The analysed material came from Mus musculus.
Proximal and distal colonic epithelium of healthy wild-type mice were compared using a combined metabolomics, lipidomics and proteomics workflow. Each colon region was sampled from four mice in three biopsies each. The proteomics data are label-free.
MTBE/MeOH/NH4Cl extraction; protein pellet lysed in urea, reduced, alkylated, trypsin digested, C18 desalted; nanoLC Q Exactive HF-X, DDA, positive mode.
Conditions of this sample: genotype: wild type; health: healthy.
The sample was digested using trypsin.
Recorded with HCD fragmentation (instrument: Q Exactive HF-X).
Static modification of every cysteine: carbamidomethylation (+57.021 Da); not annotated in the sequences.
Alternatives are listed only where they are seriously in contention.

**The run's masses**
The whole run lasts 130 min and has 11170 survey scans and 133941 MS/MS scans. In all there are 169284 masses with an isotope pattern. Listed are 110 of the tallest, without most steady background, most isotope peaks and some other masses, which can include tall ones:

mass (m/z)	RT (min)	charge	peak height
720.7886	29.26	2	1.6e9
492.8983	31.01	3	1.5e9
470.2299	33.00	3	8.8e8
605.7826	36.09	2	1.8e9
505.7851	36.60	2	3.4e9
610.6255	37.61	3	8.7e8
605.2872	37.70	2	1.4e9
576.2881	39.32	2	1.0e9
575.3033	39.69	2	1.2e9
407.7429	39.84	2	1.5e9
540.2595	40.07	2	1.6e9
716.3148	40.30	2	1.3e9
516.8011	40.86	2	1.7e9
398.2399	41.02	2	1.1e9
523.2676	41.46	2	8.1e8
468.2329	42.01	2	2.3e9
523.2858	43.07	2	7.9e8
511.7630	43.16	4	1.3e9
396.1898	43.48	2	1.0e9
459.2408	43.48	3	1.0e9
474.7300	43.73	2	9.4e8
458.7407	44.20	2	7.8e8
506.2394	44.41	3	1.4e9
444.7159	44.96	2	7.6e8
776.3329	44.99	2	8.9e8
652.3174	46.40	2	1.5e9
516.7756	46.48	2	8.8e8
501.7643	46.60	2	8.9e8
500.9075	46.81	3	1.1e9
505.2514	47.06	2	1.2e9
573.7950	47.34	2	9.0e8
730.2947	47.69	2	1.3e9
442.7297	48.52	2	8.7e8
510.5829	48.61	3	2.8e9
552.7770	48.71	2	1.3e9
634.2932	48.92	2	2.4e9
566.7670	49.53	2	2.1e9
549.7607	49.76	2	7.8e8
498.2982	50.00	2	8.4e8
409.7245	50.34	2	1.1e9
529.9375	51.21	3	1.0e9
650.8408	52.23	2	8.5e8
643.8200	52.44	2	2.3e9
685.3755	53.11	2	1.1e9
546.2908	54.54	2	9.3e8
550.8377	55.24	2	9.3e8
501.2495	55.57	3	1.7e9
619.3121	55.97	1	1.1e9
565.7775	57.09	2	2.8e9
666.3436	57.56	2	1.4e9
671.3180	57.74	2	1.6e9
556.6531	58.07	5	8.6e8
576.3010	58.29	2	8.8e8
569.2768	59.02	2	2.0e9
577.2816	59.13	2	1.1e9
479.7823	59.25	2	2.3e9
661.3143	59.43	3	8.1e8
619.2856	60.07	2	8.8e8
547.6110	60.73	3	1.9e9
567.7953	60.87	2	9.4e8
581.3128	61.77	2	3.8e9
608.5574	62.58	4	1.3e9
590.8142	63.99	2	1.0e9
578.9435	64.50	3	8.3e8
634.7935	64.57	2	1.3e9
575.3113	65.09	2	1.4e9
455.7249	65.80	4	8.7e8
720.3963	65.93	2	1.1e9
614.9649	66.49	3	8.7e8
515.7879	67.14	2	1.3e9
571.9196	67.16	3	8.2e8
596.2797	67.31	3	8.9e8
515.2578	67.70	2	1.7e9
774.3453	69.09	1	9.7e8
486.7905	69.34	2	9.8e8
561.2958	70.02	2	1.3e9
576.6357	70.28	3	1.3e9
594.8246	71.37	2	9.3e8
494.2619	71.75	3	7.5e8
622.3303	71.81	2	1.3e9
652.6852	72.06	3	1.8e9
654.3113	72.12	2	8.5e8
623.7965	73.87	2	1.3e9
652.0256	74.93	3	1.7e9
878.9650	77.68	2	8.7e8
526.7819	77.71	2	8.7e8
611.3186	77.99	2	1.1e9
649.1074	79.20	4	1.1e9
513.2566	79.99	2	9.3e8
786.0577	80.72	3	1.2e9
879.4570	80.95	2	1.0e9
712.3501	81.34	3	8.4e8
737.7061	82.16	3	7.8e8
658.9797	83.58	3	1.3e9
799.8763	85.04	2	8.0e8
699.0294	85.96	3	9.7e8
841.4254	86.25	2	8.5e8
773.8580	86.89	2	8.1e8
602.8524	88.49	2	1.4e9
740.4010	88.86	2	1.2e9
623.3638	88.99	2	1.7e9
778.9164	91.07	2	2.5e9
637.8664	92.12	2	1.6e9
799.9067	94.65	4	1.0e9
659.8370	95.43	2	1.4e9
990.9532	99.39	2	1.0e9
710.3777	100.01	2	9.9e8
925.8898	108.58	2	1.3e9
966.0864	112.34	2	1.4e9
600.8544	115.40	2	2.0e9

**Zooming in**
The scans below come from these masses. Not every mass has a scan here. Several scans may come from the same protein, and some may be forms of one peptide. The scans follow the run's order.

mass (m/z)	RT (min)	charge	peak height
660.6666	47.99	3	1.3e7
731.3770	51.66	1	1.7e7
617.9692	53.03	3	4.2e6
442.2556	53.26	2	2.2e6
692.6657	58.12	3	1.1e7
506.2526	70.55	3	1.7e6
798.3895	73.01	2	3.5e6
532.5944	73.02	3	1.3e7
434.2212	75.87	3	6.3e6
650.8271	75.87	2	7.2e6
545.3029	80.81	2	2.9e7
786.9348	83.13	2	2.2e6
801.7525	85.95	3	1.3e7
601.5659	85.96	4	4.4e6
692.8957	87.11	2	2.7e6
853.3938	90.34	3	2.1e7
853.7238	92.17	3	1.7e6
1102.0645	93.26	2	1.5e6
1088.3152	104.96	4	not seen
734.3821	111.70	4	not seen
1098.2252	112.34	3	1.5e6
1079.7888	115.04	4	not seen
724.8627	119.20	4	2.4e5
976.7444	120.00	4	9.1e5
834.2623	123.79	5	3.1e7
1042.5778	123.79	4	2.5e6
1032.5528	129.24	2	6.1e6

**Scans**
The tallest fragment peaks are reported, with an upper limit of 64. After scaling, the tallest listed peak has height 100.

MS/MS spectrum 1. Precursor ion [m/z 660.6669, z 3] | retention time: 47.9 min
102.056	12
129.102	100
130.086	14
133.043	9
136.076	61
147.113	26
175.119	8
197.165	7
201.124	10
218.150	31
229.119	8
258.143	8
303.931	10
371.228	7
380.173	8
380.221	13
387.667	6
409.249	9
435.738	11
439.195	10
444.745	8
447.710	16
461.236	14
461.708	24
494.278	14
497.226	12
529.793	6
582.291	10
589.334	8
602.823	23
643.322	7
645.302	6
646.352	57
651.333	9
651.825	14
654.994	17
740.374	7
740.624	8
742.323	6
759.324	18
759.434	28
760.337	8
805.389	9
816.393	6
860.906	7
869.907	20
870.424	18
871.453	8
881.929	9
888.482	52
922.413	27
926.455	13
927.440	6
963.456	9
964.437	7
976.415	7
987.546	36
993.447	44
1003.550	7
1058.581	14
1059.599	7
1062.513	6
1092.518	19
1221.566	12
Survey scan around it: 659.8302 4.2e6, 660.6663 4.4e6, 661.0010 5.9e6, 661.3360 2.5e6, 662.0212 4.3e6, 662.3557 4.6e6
Best hit: KIENCNYAVELGKNEAK [99%]
From: Plastin-1 (Pls1, Q3V0K9)
Assigned peaks: 102.056 = Imm-E, 129.102 = y1-H2O, 130.086 = y1-NH3, 133.043 = Imm-C(cam), 136.076 = Imm-Y, 147.113 = y1, 201.124 = y2-NH3, 218.150 = y2, 229.119 = int. VE, 371.228 = b3, 380.173 = b6(2+), 380.221 = y7(2+), 435.738 = y8-H2O(2+), 444.745 = y8(2+), 461.236 = y4, 461.708 = b7(2+), 494.278 = y9(2+), 497.226 = b8(2+), 529.793 = y10(2+), 589.334 = y5, 602.823 = y11-NH3(2+), 645.302 = b5, 646.352 = y6, 654.994 = prec-NH3(3+), 742.323 = b6-NH3, 759.434 = y7, 805.389 = y14(2+), 860.906 = y15-H2O(2+), 869.907 = y15(2+), 871.453 = y8-NH3, 881.929 = b15(2+), 888.482 = y8, 922.413 = b7, 926.455 = y16(2+), 976.415 = b8-NH3, 987.546 = y9, 993.447 = b8, 1058.581 = y10, 1092.518 = b9, 1221.566 = b10

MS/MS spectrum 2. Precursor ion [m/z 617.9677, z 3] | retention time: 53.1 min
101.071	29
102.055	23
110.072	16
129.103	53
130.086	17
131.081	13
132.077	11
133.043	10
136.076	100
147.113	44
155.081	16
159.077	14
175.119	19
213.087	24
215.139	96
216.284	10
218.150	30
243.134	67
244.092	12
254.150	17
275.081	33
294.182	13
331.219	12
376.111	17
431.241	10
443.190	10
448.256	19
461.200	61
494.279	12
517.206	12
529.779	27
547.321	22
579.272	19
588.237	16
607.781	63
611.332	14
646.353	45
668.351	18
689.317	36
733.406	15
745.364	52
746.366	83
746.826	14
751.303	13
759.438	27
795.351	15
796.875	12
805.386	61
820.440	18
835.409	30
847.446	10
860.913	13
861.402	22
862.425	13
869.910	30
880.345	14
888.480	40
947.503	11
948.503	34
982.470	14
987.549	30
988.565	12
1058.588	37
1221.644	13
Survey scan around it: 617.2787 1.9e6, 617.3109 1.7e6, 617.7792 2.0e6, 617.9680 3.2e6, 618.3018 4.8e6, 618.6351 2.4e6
Compared with scan 1, this peptide measures about 128.10 Da lighter. Recurring here: that scan's y6, y7, y8, y9, y9(2+), y10, y14(2+) and y15(2+). Moved by the same mass: scan 1's b3 to 243.134 (b2 here), b5 to 517.206 (b4 here).
Best hit: IENCNYAVELGKNEAK [99%]
From: Plastin-1 (Pls1, Q3V0K9)
Assigned peaks: 102.055 = Imm-E, 129.103 = y1-H2O, 130.086 = y1-NH3, 133.043 = Imm-C(cam), 136.076 = Imm-Y, 147.113 = y1, 215.139 = a2, 218.150 = y2, 243.134 = b2, 244.092 = int. EN, 275.081 = int. NC, 494.279 = y9(2+), 517.206 = b4, 611.332 = y11(2+), 646.353 = y6, 668.351 = y12(2+), 759.438 = y7, 796.875 = y14-NH3(2+), 805.386 = y14(2+), 861.402 = y15-NH3(2+), 869.910 = y15(2+), 888.480 = y8, 987.549 = y9, 1058.588 = y10, 1221.644 = y11

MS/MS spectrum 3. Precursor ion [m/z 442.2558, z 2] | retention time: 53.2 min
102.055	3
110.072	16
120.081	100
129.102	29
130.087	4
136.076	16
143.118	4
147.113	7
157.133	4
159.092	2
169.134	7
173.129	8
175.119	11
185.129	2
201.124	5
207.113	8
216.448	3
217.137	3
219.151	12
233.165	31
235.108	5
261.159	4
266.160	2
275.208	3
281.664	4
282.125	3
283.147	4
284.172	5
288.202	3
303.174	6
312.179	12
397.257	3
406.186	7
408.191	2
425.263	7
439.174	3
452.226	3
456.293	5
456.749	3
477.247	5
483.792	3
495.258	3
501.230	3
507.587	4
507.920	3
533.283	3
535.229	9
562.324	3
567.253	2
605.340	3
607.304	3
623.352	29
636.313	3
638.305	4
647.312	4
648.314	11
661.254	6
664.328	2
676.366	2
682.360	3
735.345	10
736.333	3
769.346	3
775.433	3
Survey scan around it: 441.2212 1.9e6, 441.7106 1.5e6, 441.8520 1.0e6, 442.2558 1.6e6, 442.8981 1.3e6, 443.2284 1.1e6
Best hit: FLPELHK [90%]
From: Long-chain fatty acid transport protein 4 (Slc27a4, Q91VE0)
Assigned peaks: 102.055 = Imm-E, 110.072 = Imm-H, 120.081 = Imm-F, 129.102 = y1-H2O, 130.087 = y1-NH3, 147.113 = y1, 233.165 = a2, 261.159 = b2, 266.160 = y2-H2O, 284.172 = y2, 303.174 = y5-H2O(2+), 312.179 = y5(2+), 397.257 = y3, 477.247 = int. PELH, 605.340 = y5-H2O, 623.352 = y5

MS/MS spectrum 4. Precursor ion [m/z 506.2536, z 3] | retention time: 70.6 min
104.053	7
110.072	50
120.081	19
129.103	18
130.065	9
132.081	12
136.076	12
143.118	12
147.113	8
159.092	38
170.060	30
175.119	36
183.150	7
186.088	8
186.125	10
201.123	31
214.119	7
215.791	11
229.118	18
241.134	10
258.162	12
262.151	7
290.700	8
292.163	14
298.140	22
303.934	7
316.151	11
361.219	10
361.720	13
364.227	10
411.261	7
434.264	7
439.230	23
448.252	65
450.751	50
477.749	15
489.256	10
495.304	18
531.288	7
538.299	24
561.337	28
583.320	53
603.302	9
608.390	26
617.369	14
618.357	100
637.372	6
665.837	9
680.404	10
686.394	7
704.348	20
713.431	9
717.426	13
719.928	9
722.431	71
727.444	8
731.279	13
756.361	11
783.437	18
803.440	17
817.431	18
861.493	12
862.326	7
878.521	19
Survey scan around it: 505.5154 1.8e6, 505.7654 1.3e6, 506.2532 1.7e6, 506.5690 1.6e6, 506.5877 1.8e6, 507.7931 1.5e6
Best hit: WVNYHLTNAGWR [99%]
From: Plastin-1 (Pls1, Q3V0K9)
Assigned peaks: 110.072 = Imm-H, 136.076 = Imm-Y, 159.092 = Imm-W, 175.119 = y1, 258.162 = a2, 477.749 = y8(2+), 489.256 = y4, 603.302 = y5, 665.837 = y11(2+), 704.348 = y6, 817.431 = y7

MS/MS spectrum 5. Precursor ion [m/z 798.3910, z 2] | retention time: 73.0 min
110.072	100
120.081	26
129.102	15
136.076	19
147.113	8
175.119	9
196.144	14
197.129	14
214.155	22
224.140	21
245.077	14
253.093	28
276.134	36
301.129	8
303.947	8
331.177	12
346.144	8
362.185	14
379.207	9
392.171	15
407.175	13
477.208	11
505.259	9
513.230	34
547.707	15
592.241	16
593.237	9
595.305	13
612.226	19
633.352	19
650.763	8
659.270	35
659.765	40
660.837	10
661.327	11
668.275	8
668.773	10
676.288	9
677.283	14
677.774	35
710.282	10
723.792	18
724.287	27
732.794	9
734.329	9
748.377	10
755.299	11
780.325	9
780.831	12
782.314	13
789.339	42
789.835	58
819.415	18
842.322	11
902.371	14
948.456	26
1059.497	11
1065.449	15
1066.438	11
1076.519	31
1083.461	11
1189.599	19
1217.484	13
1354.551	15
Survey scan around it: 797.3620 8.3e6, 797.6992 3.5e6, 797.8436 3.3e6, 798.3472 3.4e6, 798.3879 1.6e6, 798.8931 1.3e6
Best hit: AGFMLQEADKLGCR [99%]
From: Plastin-1 (Pls1, Q3V0K9)
Assigned peaks: 120.081 = Imm-F, 175.119 = y1, 276.134 = b3, 392.171 = y3, 407.175 = b4, 505.259 = y4, 595.305 = y10(2+), 633.352 = y5, 748.377 = y6, 819.415 = y7, 948.456 = y8, 1059.497 = y9-NH3, 1076.519 = y9, 1189.599 = y10

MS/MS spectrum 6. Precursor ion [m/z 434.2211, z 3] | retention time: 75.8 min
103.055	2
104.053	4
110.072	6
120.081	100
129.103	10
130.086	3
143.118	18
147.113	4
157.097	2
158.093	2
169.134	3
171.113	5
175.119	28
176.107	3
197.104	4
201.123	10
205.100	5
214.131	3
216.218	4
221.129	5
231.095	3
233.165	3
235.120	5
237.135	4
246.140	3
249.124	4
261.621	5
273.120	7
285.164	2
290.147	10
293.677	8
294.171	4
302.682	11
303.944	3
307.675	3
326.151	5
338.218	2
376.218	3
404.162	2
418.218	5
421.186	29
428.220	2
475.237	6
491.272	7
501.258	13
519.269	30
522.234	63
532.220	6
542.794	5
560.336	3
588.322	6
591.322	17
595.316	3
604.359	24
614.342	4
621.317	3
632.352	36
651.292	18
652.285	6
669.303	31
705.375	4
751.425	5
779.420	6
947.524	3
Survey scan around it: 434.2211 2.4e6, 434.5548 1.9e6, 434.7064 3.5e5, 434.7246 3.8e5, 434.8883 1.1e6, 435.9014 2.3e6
Best hit: GRFGTLFTMDR [99%]
From: Transforming growth factor-beta-induced protein ig-h3 (Tgfbi, P82198)
Assigned peaks: 104.053 = Imm-M, 120.081 = Imm-F, 158.093 = y1-NH3, 175.119 = y1, 197.104 = b2-NH3, 214.131 = b2, 221.129 = int. FT-CO, 249.124 = int. FT, 261.621 = y4(2+), 273.120 = y2-NH3, 290.147 = y2, 307.675 = b6-H2O(2+), 326.151 = y5-H2O(2+), 404.162 = y3-NH3, 418.218 = b4, 421.186 = y3, 428.220 = prec-H2O(3+), 491.272 = a5, 501.258 = b5-H2O, 519.269 = b5, 522.234 = y4, 604.359 = a6, 614.342 = b6-H2O, 632.352 = b6, 651.292 = y5-H2O, 669.303 = y5, 751.425 = a7, 779.420 = b7

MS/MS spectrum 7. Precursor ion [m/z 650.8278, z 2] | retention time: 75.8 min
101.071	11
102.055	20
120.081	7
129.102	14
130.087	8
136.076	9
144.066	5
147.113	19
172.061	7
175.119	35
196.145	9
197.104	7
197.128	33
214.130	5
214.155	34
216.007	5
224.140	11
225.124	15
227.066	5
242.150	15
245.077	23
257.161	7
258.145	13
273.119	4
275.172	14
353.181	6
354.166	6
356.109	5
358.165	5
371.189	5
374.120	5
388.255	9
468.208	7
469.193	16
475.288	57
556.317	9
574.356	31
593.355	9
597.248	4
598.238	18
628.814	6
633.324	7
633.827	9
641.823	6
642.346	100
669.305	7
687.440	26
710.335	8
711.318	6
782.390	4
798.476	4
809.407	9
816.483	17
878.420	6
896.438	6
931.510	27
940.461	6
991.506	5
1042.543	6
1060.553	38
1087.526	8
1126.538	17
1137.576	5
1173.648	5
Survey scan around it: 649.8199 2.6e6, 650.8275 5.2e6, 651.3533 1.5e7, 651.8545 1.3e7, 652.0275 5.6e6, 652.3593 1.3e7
Same neutral mass as scan 6, in a different charge state and at about the same time. The peaks in common include that scan's b2, y1 and y5.
Best hit: GRFGTLFTMDR [90%]
From: Transforming growth factor-beta-induced protein ig-h3 (Tgfbi, P82198)
Assigned peaks: 120.081 = Imm-F, 175.119 = y1, 197.104 = b2-NH3, 214.130 = b2, 273.119 = y2-NH3, 641.823 = prec-H2O(2+), 669.305 = y5, 782.390 = y6, 940.461 = y8, 1087.526 = y9, 1126.538 = b10
Probable co-eluting peptide: QLEDELVSLQK, charge 2, m/z 651.35; its peaks: 147.113 = y1, 242.150 = b2, 275.172 = y2, 388.255 = y3, 475.288 = y4, 574.356 = y5, 687.440 = y6, 816.483 = y7, 931.510 = y8, 1060.553 = y9

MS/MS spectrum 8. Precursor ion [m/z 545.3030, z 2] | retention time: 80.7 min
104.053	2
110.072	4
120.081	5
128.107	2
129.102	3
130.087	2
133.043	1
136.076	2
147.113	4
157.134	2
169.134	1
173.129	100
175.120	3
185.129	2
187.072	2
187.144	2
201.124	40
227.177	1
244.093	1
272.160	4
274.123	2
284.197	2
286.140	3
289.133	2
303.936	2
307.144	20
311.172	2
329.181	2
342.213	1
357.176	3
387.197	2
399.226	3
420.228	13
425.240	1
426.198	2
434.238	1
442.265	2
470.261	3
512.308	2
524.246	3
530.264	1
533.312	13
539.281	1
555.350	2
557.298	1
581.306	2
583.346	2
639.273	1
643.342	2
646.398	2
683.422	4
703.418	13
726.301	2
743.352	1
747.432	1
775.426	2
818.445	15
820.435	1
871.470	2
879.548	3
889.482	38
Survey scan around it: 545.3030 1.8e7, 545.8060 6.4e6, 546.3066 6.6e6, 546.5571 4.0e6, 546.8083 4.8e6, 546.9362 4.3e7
Best hit: SLADGILLCK [99%]
From: Plastin-1 (Pls1, Q3V0K9)
Assigned peaks: 129.102 = y1-H2O, 130.087 = y1-NH3, 133.043 = Imm-C(cam), 147.113 = y1, 157.134 = int. LA-CO, 173.129 = a2, 185.129 = int. LA, 187.072 = int. AD, 201.124 = b2, 227.177 = int. IL, 244.093 = int. ADG, 272.160 = b3, 274.123 = int. LC, 284.197 = int. GIL, 286.140 = int. DGI, 289.133 = y2-H2O, 307.144 = y2, 357.176 = int. LADG, 399.226 = int. DGIL, 420.228 = y3, 426.198 = b5-H2O, 533.312 = y4, 539.281 = b6-H2O, 557.298 = b6, 646.398 = y5, 703.418 = y6, 818.445 = y7, 871.470 = y8-H2O, 889.482 = y8

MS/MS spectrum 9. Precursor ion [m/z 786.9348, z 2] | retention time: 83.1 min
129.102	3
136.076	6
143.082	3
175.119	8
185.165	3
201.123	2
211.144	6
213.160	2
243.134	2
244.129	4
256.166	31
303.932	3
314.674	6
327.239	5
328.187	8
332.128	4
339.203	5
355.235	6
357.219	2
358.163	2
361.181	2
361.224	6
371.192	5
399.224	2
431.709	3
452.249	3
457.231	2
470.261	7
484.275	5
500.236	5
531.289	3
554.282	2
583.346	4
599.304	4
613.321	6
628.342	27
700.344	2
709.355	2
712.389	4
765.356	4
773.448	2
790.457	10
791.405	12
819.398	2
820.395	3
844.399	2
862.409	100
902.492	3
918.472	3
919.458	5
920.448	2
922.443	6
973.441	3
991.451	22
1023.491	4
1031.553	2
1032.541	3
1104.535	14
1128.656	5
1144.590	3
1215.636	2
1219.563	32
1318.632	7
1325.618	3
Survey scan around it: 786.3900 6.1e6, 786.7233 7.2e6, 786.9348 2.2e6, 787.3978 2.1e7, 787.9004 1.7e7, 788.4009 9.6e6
Best hit: unknown
Several fragments fit a peptide of similar m/z: AALVDLEPGTMDSVR, charge 2, m/z 787.40; its peaks: 143.082 = b2, 175.119 = y1, 256.166 = b3, 355.235 = b4, 470.261 = b5, 583.346 = b6, 712.389 = b7, 765.356 = y7, 862.409 = y8, 991.451 = y9, 1104.535 = y10, 1219.563 = y11, 1318.632 = y12

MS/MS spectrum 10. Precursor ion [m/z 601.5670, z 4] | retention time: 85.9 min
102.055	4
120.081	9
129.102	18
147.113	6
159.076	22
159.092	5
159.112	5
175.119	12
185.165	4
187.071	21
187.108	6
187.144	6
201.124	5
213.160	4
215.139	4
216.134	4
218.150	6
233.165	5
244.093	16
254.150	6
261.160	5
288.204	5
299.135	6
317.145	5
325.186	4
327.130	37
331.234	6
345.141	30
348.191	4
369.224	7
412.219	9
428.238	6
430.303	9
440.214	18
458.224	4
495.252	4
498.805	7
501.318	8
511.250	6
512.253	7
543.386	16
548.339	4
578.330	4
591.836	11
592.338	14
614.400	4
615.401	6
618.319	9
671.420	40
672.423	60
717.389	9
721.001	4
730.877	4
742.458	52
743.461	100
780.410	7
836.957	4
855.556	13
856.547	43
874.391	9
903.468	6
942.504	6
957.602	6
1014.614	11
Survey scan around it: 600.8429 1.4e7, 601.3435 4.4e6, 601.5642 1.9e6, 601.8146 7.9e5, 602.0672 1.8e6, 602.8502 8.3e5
Best hit: SKLDAEVSKWDDSGNDIIVLAK [90%]
From: Catenin alpha-1 (Ctnna1, P26231)
Assigned peaks: 102.055 = Imm-E, 129.102 = y1-H2O, 147.113 = y1, 159.092 = Imm-W, 201.124 = y2-NH3, 216.134 = b2, 218.150 = y2, 331.234 = y3, 430.303 = y4, 543.386 = y5, 874.391 = b16(2+)

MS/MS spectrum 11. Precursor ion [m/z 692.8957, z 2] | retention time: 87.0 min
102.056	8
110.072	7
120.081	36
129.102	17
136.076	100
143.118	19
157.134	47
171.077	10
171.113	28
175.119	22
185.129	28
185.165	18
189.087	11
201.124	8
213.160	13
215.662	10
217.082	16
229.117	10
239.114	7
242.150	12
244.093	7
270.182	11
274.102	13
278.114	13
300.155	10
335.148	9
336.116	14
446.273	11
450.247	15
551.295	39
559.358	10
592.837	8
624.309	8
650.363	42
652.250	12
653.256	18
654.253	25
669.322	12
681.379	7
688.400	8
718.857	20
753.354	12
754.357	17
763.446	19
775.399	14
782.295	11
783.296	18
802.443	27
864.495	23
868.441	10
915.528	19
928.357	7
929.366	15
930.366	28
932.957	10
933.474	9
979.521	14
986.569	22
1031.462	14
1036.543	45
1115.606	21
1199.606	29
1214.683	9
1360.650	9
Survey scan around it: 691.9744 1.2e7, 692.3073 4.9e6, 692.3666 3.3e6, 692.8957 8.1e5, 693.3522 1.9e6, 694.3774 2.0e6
Best hit: LGVEAALIN[Deamidated]TNLR [45%] or LGVEAALINTN[Deamidated]LR [15%] or anything else [40%]
The fragments leave the site open.
From: Long-chain fatty acid transport protein 4 (Slc27a4, Q91VE0), if the peptide is right
Assigned peaks (first sequence): 102.056 = Imm-E, 143.118 = a2, 171.113 = b2, 175.119 = y1, 270.182 = b3, 915.528 = y8, 986.569 = y9, 1115.606 = y10, 1214.683 = y11

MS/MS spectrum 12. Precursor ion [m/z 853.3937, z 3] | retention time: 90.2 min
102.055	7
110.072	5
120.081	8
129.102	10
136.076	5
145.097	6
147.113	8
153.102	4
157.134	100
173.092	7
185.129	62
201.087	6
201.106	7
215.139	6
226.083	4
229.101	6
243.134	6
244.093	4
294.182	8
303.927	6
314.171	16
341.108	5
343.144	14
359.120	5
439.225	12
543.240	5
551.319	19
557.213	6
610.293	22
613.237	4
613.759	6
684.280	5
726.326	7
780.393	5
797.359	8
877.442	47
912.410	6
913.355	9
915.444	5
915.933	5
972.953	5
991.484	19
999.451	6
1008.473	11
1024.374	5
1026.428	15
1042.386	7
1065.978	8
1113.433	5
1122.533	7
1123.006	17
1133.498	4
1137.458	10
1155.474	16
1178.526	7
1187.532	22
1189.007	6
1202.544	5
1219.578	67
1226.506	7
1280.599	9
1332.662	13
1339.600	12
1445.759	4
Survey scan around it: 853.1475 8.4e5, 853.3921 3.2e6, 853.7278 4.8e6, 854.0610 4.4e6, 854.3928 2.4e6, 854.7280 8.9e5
Best hit: ALENDADCSHLLPMNPNDGSLFK [99%]
From: Plastin-1 (Pls1, Q3V0K9)
Assigned peaks: 102.055 = Imm-E, 110.072 = Imm-H, 120.081 = Imm-F, 129.102 = y1-H2O, 147.113 = y1, 157.134 = a2, 185.129 = b2, 201.106 = int. PM-CO, 215.139 = int. LE-CO, 226.083 = int. EN-H2O, 229.101 = int. PM, 243.134 = int. LE, 244.093 = int. EN, 294.182 = y2, 314.171 = b3, 341.108 = int. END-H2O, 343.144 = int. PMN, 359.120 = int. END, 439.225 = y8(2+), 543.240 = b5, 551.319 = y5, 557.213 = b10(2+), 610.293 = y11(2+), 613.759 = b11(2+), 780.393 = y7, 877.442 = y8, 915.444 = y16(2+), 972.953 = y17(2+), 991.484 = y9, 1008.473 = y18(2+), 1065.978 = y19(2+), 1113.433 = b10, 1122.533 = y10, 1123.006 = y20(2+), 1178.526 = y21-H2O(2+), 1187.532 = y21(2+), 1202.544 = y11-NH3, 1219.578 = y11, 1226.506 = b11, 1332.662 = y12, 1339.600 = b12, 1445.759 = y13

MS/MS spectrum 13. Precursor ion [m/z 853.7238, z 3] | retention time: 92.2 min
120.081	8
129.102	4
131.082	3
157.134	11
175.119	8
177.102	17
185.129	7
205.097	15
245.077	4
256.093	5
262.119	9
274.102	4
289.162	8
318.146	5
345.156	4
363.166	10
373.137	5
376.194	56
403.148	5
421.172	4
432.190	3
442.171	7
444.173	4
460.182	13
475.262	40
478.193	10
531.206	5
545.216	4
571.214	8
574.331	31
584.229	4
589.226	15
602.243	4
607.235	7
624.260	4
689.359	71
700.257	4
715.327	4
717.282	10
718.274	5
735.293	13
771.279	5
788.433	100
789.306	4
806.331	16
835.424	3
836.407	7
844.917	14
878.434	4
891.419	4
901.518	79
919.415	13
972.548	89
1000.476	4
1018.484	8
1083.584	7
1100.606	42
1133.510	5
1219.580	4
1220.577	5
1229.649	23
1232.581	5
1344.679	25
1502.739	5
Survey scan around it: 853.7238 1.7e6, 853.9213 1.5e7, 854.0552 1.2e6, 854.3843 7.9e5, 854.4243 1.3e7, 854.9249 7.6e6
Best hit: no reliable match

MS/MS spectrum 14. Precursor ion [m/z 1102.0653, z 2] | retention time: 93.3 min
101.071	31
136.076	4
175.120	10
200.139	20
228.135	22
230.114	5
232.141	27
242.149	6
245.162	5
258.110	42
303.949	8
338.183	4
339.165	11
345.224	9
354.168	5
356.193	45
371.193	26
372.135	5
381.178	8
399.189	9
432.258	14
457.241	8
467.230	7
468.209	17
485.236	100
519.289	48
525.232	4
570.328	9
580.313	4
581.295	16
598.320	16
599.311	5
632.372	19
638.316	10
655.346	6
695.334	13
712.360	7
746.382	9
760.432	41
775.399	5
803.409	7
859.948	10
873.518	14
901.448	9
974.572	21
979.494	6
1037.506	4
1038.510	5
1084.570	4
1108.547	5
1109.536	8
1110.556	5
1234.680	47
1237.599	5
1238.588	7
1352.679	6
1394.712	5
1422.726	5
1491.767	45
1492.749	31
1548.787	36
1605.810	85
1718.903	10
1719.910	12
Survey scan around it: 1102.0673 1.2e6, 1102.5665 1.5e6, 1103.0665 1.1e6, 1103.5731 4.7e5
Best hit: NLQEIGGPCPYTIQISSLGR [99%]
From: Alpha-galactosidase A (Gla, P51569)
Assigned peaks: 101.071 = Imm-Q, 136.076 = Imm-Y, 175.120 = y1, 200.139 = a2, 228.135 = b2, 230.114 = int. QE-CO, 232.141 = y2, 242.149 = int. LQ, 258.110 = int. QE, 338.183 = b3-H2O, 339.165 = b3-NH3, 345.224 = y3, 356.193 = b3, 371.193 = int. LQE, 372.135 = int. GGPC, 432.258 = y4, 457.241 = a4, 467.230 = b4-H2O, 468.209 = b4-NH3, 485.236 = b4, 519.289 = y5, 570.328 = a5, 580.313 = b5-H2O, 581.295 = b5-NH3, 598.320 = b5, 632.372 = y6, 638.316 = b6-NH3, 655.346 = b6, 695.334 = b7-NH3, 712.360 = b7, 746.382 = y13(2+), 760.432 = y7, 803.409 = y15(2+), 859.948 = y16(2+), 873.518 = y8, 974.572 = y9, 979.494 = y18-H2O(2+), 1234.680 = y11, 1394.712 = y12, 1491.767 = y13, 1548.787 = y14, 1605.810 = y15, 1718.903 = y16, 1719.910 = y16 13C

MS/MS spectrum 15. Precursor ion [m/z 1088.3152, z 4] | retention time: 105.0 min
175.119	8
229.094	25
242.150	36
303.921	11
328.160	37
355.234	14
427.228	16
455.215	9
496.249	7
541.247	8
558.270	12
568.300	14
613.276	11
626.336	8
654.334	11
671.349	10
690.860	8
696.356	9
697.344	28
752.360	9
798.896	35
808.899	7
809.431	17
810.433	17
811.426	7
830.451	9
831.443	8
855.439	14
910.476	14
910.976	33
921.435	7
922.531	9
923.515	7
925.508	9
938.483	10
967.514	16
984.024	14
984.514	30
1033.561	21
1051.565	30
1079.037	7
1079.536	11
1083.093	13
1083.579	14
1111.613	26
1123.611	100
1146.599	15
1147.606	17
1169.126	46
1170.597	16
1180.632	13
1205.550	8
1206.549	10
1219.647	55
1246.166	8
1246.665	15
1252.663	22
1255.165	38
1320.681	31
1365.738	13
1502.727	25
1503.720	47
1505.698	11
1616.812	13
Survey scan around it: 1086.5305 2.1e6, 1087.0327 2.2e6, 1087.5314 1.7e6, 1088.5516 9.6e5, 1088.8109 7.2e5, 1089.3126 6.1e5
Best hit: NNVVSVNKEPVAETDIMATN[Deamidated]GVVYAINTVLQPPANRPQER with an M+1 precursor [90%]
From: Transforming growth factor-beta-induced protein ig-h3 (Tgfbi, P82198)
Assigned peaks: 175.119 = y1, 229.094 = b2, 242.150 = int. LQ, 328.160 = b3, 427.228 = b4, 496.249 = b5-H2O, 626.336 = b12(2+), 690.860 = b13(2+), 798.896 = b15(2+), 810.433 = y14(2+), 855.439 = b16(2+), 967.514 = y8, 984.024 = y17(2+), 984.514 = b9, 1033.561 = y18(2+), 1083.093 = y19(2+), 1111.613 = y20(2+), 1169.126 = y21(2+), 1180.632 = b11, 1219.647 = y22(2+), 1246.166 = y23-H2O(2+), 1246.665 = y23-NH3(2+), 1255.165 = y23(2+), 1320.681 = y24(2+)

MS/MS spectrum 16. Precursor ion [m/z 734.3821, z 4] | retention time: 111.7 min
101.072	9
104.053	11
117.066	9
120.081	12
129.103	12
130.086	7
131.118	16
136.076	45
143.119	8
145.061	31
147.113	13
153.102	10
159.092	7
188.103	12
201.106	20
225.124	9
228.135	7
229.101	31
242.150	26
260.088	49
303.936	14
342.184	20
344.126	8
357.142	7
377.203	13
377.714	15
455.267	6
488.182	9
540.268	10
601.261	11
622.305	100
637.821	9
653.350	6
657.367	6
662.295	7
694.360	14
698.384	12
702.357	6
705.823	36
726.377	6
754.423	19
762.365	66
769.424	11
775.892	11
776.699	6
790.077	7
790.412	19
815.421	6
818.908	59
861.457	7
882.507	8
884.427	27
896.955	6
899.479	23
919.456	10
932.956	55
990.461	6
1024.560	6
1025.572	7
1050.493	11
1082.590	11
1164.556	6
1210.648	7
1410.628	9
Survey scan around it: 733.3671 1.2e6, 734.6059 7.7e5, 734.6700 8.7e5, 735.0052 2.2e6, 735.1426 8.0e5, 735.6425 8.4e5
Best hit: no peptide assigned

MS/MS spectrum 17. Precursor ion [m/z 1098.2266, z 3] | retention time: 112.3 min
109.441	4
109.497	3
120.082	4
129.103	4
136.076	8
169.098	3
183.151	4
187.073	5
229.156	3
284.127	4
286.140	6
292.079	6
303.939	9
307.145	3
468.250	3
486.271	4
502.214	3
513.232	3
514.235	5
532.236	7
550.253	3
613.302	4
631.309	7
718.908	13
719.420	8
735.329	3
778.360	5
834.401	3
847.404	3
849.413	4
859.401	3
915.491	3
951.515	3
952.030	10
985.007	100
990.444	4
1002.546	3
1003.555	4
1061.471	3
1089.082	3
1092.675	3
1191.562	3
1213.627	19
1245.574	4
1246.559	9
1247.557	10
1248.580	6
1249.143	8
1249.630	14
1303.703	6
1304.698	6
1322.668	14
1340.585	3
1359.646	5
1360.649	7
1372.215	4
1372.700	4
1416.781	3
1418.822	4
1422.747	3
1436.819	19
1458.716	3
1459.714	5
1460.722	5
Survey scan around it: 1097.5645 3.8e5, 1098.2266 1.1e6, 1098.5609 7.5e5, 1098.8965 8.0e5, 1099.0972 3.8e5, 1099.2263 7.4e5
Best hit: EGVYTVFAPTNEAFQAMPPEELNKLLANAK [90%]
From: Transforming growth factor-beta-induced protein ig-h3 (Tgfbi, P82198)
Assigned peaks: 120.082 = Imm-F, 129.103 = y1-H2O, 136.076 = Imm-Y, 187.073 = b2, 286.140 = b3, 513.232 = int. PTNEA, 532.236 = b5-H2O, 550.253 = b5, 631.309 = b6-H2O, 718.908 = y13(2+), 849.413 = b8-H2O, 1213.627 = y22(2+), 1249.143 = y23(2+), 1322.668 = y24(2+), 1372.215 = y25(2+), 1418.822 = y13-H2O, 1422.747 = y26(2+), 1436.819 = y13

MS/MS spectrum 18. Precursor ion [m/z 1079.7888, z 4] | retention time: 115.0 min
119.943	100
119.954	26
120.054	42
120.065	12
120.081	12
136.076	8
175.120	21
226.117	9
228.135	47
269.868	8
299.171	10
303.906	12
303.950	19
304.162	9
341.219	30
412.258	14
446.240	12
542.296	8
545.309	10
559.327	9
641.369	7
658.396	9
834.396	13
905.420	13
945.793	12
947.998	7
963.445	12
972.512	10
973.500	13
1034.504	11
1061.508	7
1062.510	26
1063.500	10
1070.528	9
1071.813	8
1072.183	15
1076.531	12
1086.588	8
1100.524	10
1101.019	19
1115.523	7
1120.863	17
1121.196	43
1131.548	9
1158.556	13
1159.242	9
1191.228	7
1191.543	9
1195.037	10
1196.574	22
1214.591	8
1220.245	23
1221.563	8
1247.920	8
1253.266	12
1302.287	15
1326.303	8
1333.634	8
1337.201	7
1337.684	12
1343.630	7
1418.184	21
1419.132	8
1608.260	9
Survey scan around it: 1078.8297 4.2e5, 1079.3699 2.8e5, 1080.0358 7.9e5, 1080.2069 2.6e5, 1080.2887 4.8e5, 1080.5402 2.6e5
Best hit: LNLAFVANLFNTYPCLHKPDNNDIDLNLLEGESKEER [90%]
From: Plastin-1 (Pls1, Q3V0K9)
Assigned peaks: 120.081 = Imm-F, 136.076 = Imm-Y, 175.120 = y1, 228.135 = b2, 299.171 = int. NLA, 304.162 = y2, 341.219 = b3, 412.258 = b4, 446.240 = int. NLAF, 542.296 = b5-NH3, 559.327 = b5, 641.369 = b6-NH3, 658.396 = b6, 834.396 = y7, 945.793 = y24(3+), 963.445 = y8, 1076.531 = y9, 1086.588 = b10-NH3, 1100.524 = y19(2+), 1101.019 = y19(2+) 13C, 1120.863 = y28(3+), 1121.196 = y28(3+) 13C, 1158.556 = y29(3+), 1196.574 = y30(3+), 1220.245 = y31(3+), 1253.266 = y32(3+), 1302.287 = y33(3+), 1418.184 = y24(2+)

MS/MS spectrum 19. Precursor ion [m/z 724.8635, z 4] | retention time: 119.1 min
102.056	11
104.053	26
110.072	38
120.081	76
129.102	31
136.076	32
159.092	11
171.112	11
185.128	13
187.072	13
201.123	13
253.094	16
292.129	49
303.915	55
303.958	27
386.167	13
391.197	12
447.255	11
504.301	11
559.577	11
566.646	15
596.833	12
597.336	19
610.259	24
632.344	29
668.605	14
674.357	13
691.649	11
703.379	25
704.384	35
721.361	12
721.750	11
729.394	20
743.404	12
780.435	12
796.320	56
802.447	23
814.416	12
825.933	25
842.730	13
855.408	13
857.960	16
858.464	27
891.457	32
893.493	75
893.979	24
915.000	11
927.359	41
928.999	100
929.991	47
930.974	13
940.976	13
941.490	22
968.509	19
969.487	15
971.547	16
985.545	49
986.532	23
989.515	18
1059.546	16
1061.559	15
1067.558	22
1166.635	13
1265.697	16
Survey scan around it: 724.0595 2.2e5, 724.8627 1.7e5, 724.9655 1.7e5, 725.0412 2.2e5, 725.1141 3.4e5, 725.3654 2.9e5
Best hit: FRPSLEERLESIISGAALMADSSCTR [90%]
From: Catenin alpha-1 (Ctnna1, P26231) (or a close relative)
Assigned peaks: 102.056 = Imm-E, 104.053 = Imm-M, 120.081 = Imm-F, 610.259 = y5, 729.394 = b12(2+), 796.320 = y7, 857.960 = b15(2+), 858.464 = b15(2+) 13C, 893.493 = b16(2+), 927.359 = y8, 928.999 = b17(2+), 985.545 = b18(2+)

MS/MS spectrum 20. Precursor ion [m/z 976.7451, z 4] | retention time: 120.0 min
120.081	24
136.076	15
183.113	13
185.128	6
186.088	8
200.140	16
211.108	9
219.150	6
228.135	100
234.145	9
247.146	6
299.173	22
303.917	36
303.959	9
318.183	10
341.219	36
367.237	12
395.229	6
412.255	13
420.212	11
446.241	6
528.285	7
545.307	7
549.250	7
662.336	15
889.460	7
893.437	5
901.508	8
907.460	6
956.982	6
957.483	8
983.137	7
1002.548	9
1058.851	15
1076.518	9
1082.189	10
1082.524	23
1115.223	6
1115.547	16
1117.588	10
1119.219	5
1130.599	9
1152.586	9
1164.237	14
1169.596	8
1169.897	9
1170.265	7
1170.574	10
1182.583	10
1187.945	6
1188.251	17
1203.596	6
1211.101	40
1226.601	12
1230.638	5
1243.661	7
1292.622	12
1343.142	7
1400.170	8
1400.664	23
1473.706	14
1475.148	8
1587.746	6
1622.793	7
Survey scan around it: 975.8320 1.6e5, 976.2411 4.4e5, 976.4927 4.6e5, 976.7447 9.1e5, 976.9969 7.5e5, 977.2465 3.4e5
Best hit: LNLAFVANLFNTYPCLHKPDNNDIDLNLLEGESK with an M+2 precursor [95%]
From: Plastin-1 (Pls1, Q3V0K9)
Assigned peaks: 120.081 = Imm-F, 136.076 = Imm-Y, 185.128 = int. LA, 186.088 = int. AN, 200.140 = a2, 211.108 = b2-NH3, 219.150 = int. FV-CO, 228.135 = b2, 234.145 = y2, 247.146 = int. FV, 299.173 = int. NLA, 318.183 = int. AFV, 341.219 = b3, 395.229 = b4-NH3, 412.255 = b4, 420.212 = y4, 446.241 = int. NLAF, 549.250 = y5, 662.336 = y6, 889.460 = y8, 893.437 = y16(2+), 957.483 = y17(2+), 1002.548 = y9, 1082.189 = y28(3+), 1082.524 = y28(3+) 13C, 1115.223 = y29(3+), 1117.588 = y10, 1164.237 = y30(3+), 1211.101 = y21(2+), 1230.638 = y11, 1292.622 = y22(2+), 1343.142 = y23(2+), 1400.170 = y24(2+), 1400.664 = y24(2+) 13C, 1473.706 = y25(2+), 1622.793 = y28(2+)

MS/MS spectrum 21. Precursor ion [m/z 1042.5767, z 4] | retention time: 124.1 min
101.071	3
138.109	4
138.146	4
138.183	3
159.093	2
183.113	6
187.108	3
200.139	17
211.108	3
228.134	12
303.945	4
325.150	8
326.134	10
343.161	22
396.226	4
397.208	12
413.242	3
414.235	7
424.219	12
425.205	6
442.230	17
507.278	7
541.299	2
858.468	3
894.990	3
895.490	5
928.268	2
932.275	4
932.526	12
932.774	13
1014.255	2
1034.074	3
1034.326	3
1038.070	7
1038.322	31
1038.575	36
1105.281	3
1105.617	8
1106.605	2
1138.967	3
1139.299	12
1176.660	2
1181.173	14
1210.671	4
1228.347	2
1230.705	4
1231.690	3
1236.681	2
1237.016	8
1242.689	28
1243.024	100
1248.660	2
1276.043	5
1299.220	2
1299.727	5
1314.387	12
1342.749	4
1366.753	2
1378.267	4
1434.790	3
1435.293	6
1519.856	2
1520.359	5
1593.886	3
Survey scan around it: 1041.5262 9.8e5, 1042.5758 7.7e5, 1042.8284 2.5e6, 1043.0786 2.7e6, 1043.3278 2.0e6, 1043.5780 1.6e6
Best hit: QVDVPTLTGAFGILASHVPTLQVLRPGLVVVHTEDGTTTK [90%]
From: ATP synthase F(1) complex subunit delta, mitochondrial (Atp5f1d, Q9D3D9)
Assigned peaks: 101.071 = a1, 200.139 = a2, 211.108 = b2-NH3, 228.134 = b2, 325.150 = b3-H2O, 326.134 = b3-NH3, 343.161 = b3, 413.242 = int. PTLT, 414.235 = a4, 424.219 = b4-H2O, 425.205 = b4-NH3, 442.230 = b4, 507.278 = y5, 541.299 = int. PTLTGA, 894.990 = b18-H2O(2+), 895.490 = y25(3+), 1038.070 = prec-H2O(4+), 1038.322 = prec-NH3(4+), 1038.575 = prec-NH3(4+) 13C, 1105.281 = y32(3+), 1105.617 = y32(3+) 13C, 1138.967 = y33(3+), 1176.660 = y34(3+), 1181.173 = y22(2+), 1230.705 = y23(2+), 1242.689 = y36(3+), 1243.024 = y36(3+) 13C, 1299.220 = y24(2+), 1299.727 = y24(2+) 13C, 1342.749 = y25(2+), 1378.267 = y26(2+), 1434.790 = y27(2+), 1435.293 = y27(2+) 13C, 1519.856 = y29(2+), 1520.359 = y29(2+) 13C

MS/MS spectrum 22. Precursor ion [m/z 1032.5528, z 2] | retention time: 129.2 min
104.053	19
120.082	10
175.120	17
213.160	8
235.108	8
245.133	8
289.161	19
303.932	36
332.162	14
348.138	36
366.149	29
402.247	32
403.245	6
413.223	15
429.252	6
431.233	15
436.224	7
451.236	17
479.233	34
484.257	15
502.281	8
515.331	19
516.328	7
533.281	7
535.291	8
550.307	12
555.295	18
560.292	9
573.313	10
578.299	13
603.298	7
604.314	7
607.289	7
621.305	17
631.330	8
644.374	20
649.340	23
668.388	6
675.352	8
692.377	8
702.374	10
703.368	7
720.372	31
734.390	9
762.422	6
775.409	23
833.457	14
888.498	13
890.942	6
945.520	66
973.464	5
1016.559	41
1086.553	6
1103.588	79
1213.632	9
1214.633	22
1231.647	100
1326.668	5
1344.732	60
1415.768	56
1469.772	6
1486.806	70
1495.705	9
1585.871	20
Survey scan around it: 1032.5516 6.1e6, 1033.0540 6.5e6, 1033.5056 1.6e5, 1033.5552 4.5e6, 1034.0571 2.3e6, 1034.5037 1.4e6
Best hit: FSMLVAAIQSAGLMEILNR [99%]
From: Transforming growth factor-beta-induced protein ig-h3 (Tgfbi, P82198)
Assigned peaks: 104.053 = Imm-M, 120.082 = Imm-F, 175.120 = y1, 213.160 = int. LV, 235.108 = b2, 245.133 = int. ML, 289.161 = y2, 332.162 = int. SML, 348.138 = b3-H2O, 366.149 = b3, 402.247 = y3, 431.233 = int. SMLV, 451.236 = a4, 479.233 = b4, 515.331 = y4, 550.307 = a5, 560.292 = b5-H2O, 578.299 = b5, 631.330 = b6-H2O, 644.374 = y5, 649.340 = b6, 692.377 = a7, 720.372 = b7, 775.409 = y6, 833.457 = b8, 888.498 = y7, 945.520 = y8, 1016.559 = y9, 1086.553 = y10-NH3, 1103.588 = y10, 1213.632 = y11-H2O, 1231.647 = y11, 1344.732 = y12, 1415.768 = y13, 1469.772 = y14-NH3, 1486.806 = y14, 1585.871 = y15

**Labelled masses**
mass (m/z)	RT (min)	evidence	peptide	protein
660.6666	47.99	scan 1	KIENCNYAVELGKNEAK	Pls1
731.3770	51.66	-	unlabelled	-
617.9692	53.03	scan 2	IENCNYAVELGKNEAK	Pls1
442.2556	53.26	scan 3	FLPELHK	Slc27a4
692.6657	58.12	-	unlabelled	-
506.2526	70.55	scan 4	WVNYHLTNAGWR	Pls1
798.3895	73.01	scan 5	AGFMLQEADKLGCR	Pls1
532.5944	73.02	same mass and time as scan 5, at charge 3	AGFMLQEADKLGCR	Pls1
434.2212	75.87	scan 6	GRFGTLFTMDR	Tgfbi
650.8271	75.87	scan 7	GRFGTLFTMDR	Tgfbi
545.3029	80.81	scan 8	SLADGILLCK	Pls1
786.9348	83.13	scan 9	unlabelled	-
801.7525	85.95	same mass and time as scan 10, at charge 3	SKLDAEVSKWDDSGNDIIVLAK	Ctnna1
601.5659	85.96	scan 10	SKLDAEVSKWDDSGNDIIVLAK	Ctnna1
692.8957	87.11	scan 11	LGVEAALIN[Deamidated]TNLR (only a guess)	Slc27a4, if the peptide is right
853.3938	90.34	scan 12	ALENDADCSHLLPMNPNDGSLFK	Pls1
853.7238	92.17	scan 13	unlabelled	-
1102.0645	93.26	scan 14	NLQEIGGPCPYTIQISSLGR	Gla
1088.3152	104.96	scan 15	NNVVSVNKEPVAETDIMATN[Deamidated]GVVYAINTVLQPPANRPQER with an M+1 precursor	Tgfbi
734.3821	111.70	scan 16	unlabelled	-
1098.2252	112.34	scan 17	EGVYTVFAPTNEAFQAMPPEELNKLLANAK	Tgfbi
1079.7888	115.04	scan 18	LNLAFVANLFNTYPCLHKPDNNDIDLNLLEGESKEER	Pls1
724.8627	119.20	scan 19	FRPSLEERLESIISGAALMADSSCTR	Ctnna1 (or a close relative)
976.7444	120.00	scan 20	LNLAFVANLFNTYPCLHKPDNNDIDLNLLEGESK with an M+2 precursor	Pls1
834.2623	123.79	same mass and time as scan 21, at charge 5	QVDVPTLTGAFGILASHVPTLQVLRPGLVVVHTEDGTTTK	Atp5f1d
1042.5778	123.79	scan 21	QVDVPTLTGAFGILASHVPTLQVLRPGLVVVHTEDGTTTK	Atp5f1d
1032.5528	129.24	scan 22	FSMLVAAIQSAGLMEILNR	Tgfbi

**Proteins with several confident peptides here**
- Scans 1, 2, 4, 5, 8, 12, 18 and 20: 8 peptides of Plastin-1 (Pls1, Q3V0K9). These scans cover residues 135-167, 275-286, 336-349, 364-400 and 458-474 of its 630 residues.
- Scans 6, 7, 15, 17 and 22: 4 peptides of Transforming growth factor-beta-induced protein ig-h3 (Tgfbi, P82198). These scans cover residues 486-496, 515-563 and 603-642 of its 683 residues.
- Scans 10 and 19: 2 peptides of Catenin alpha-1 (Ctnna1, P26231). These scans cover residues 301-326 and 696-717 of its 906 residues. 1 of the peptides could also come from a close relative.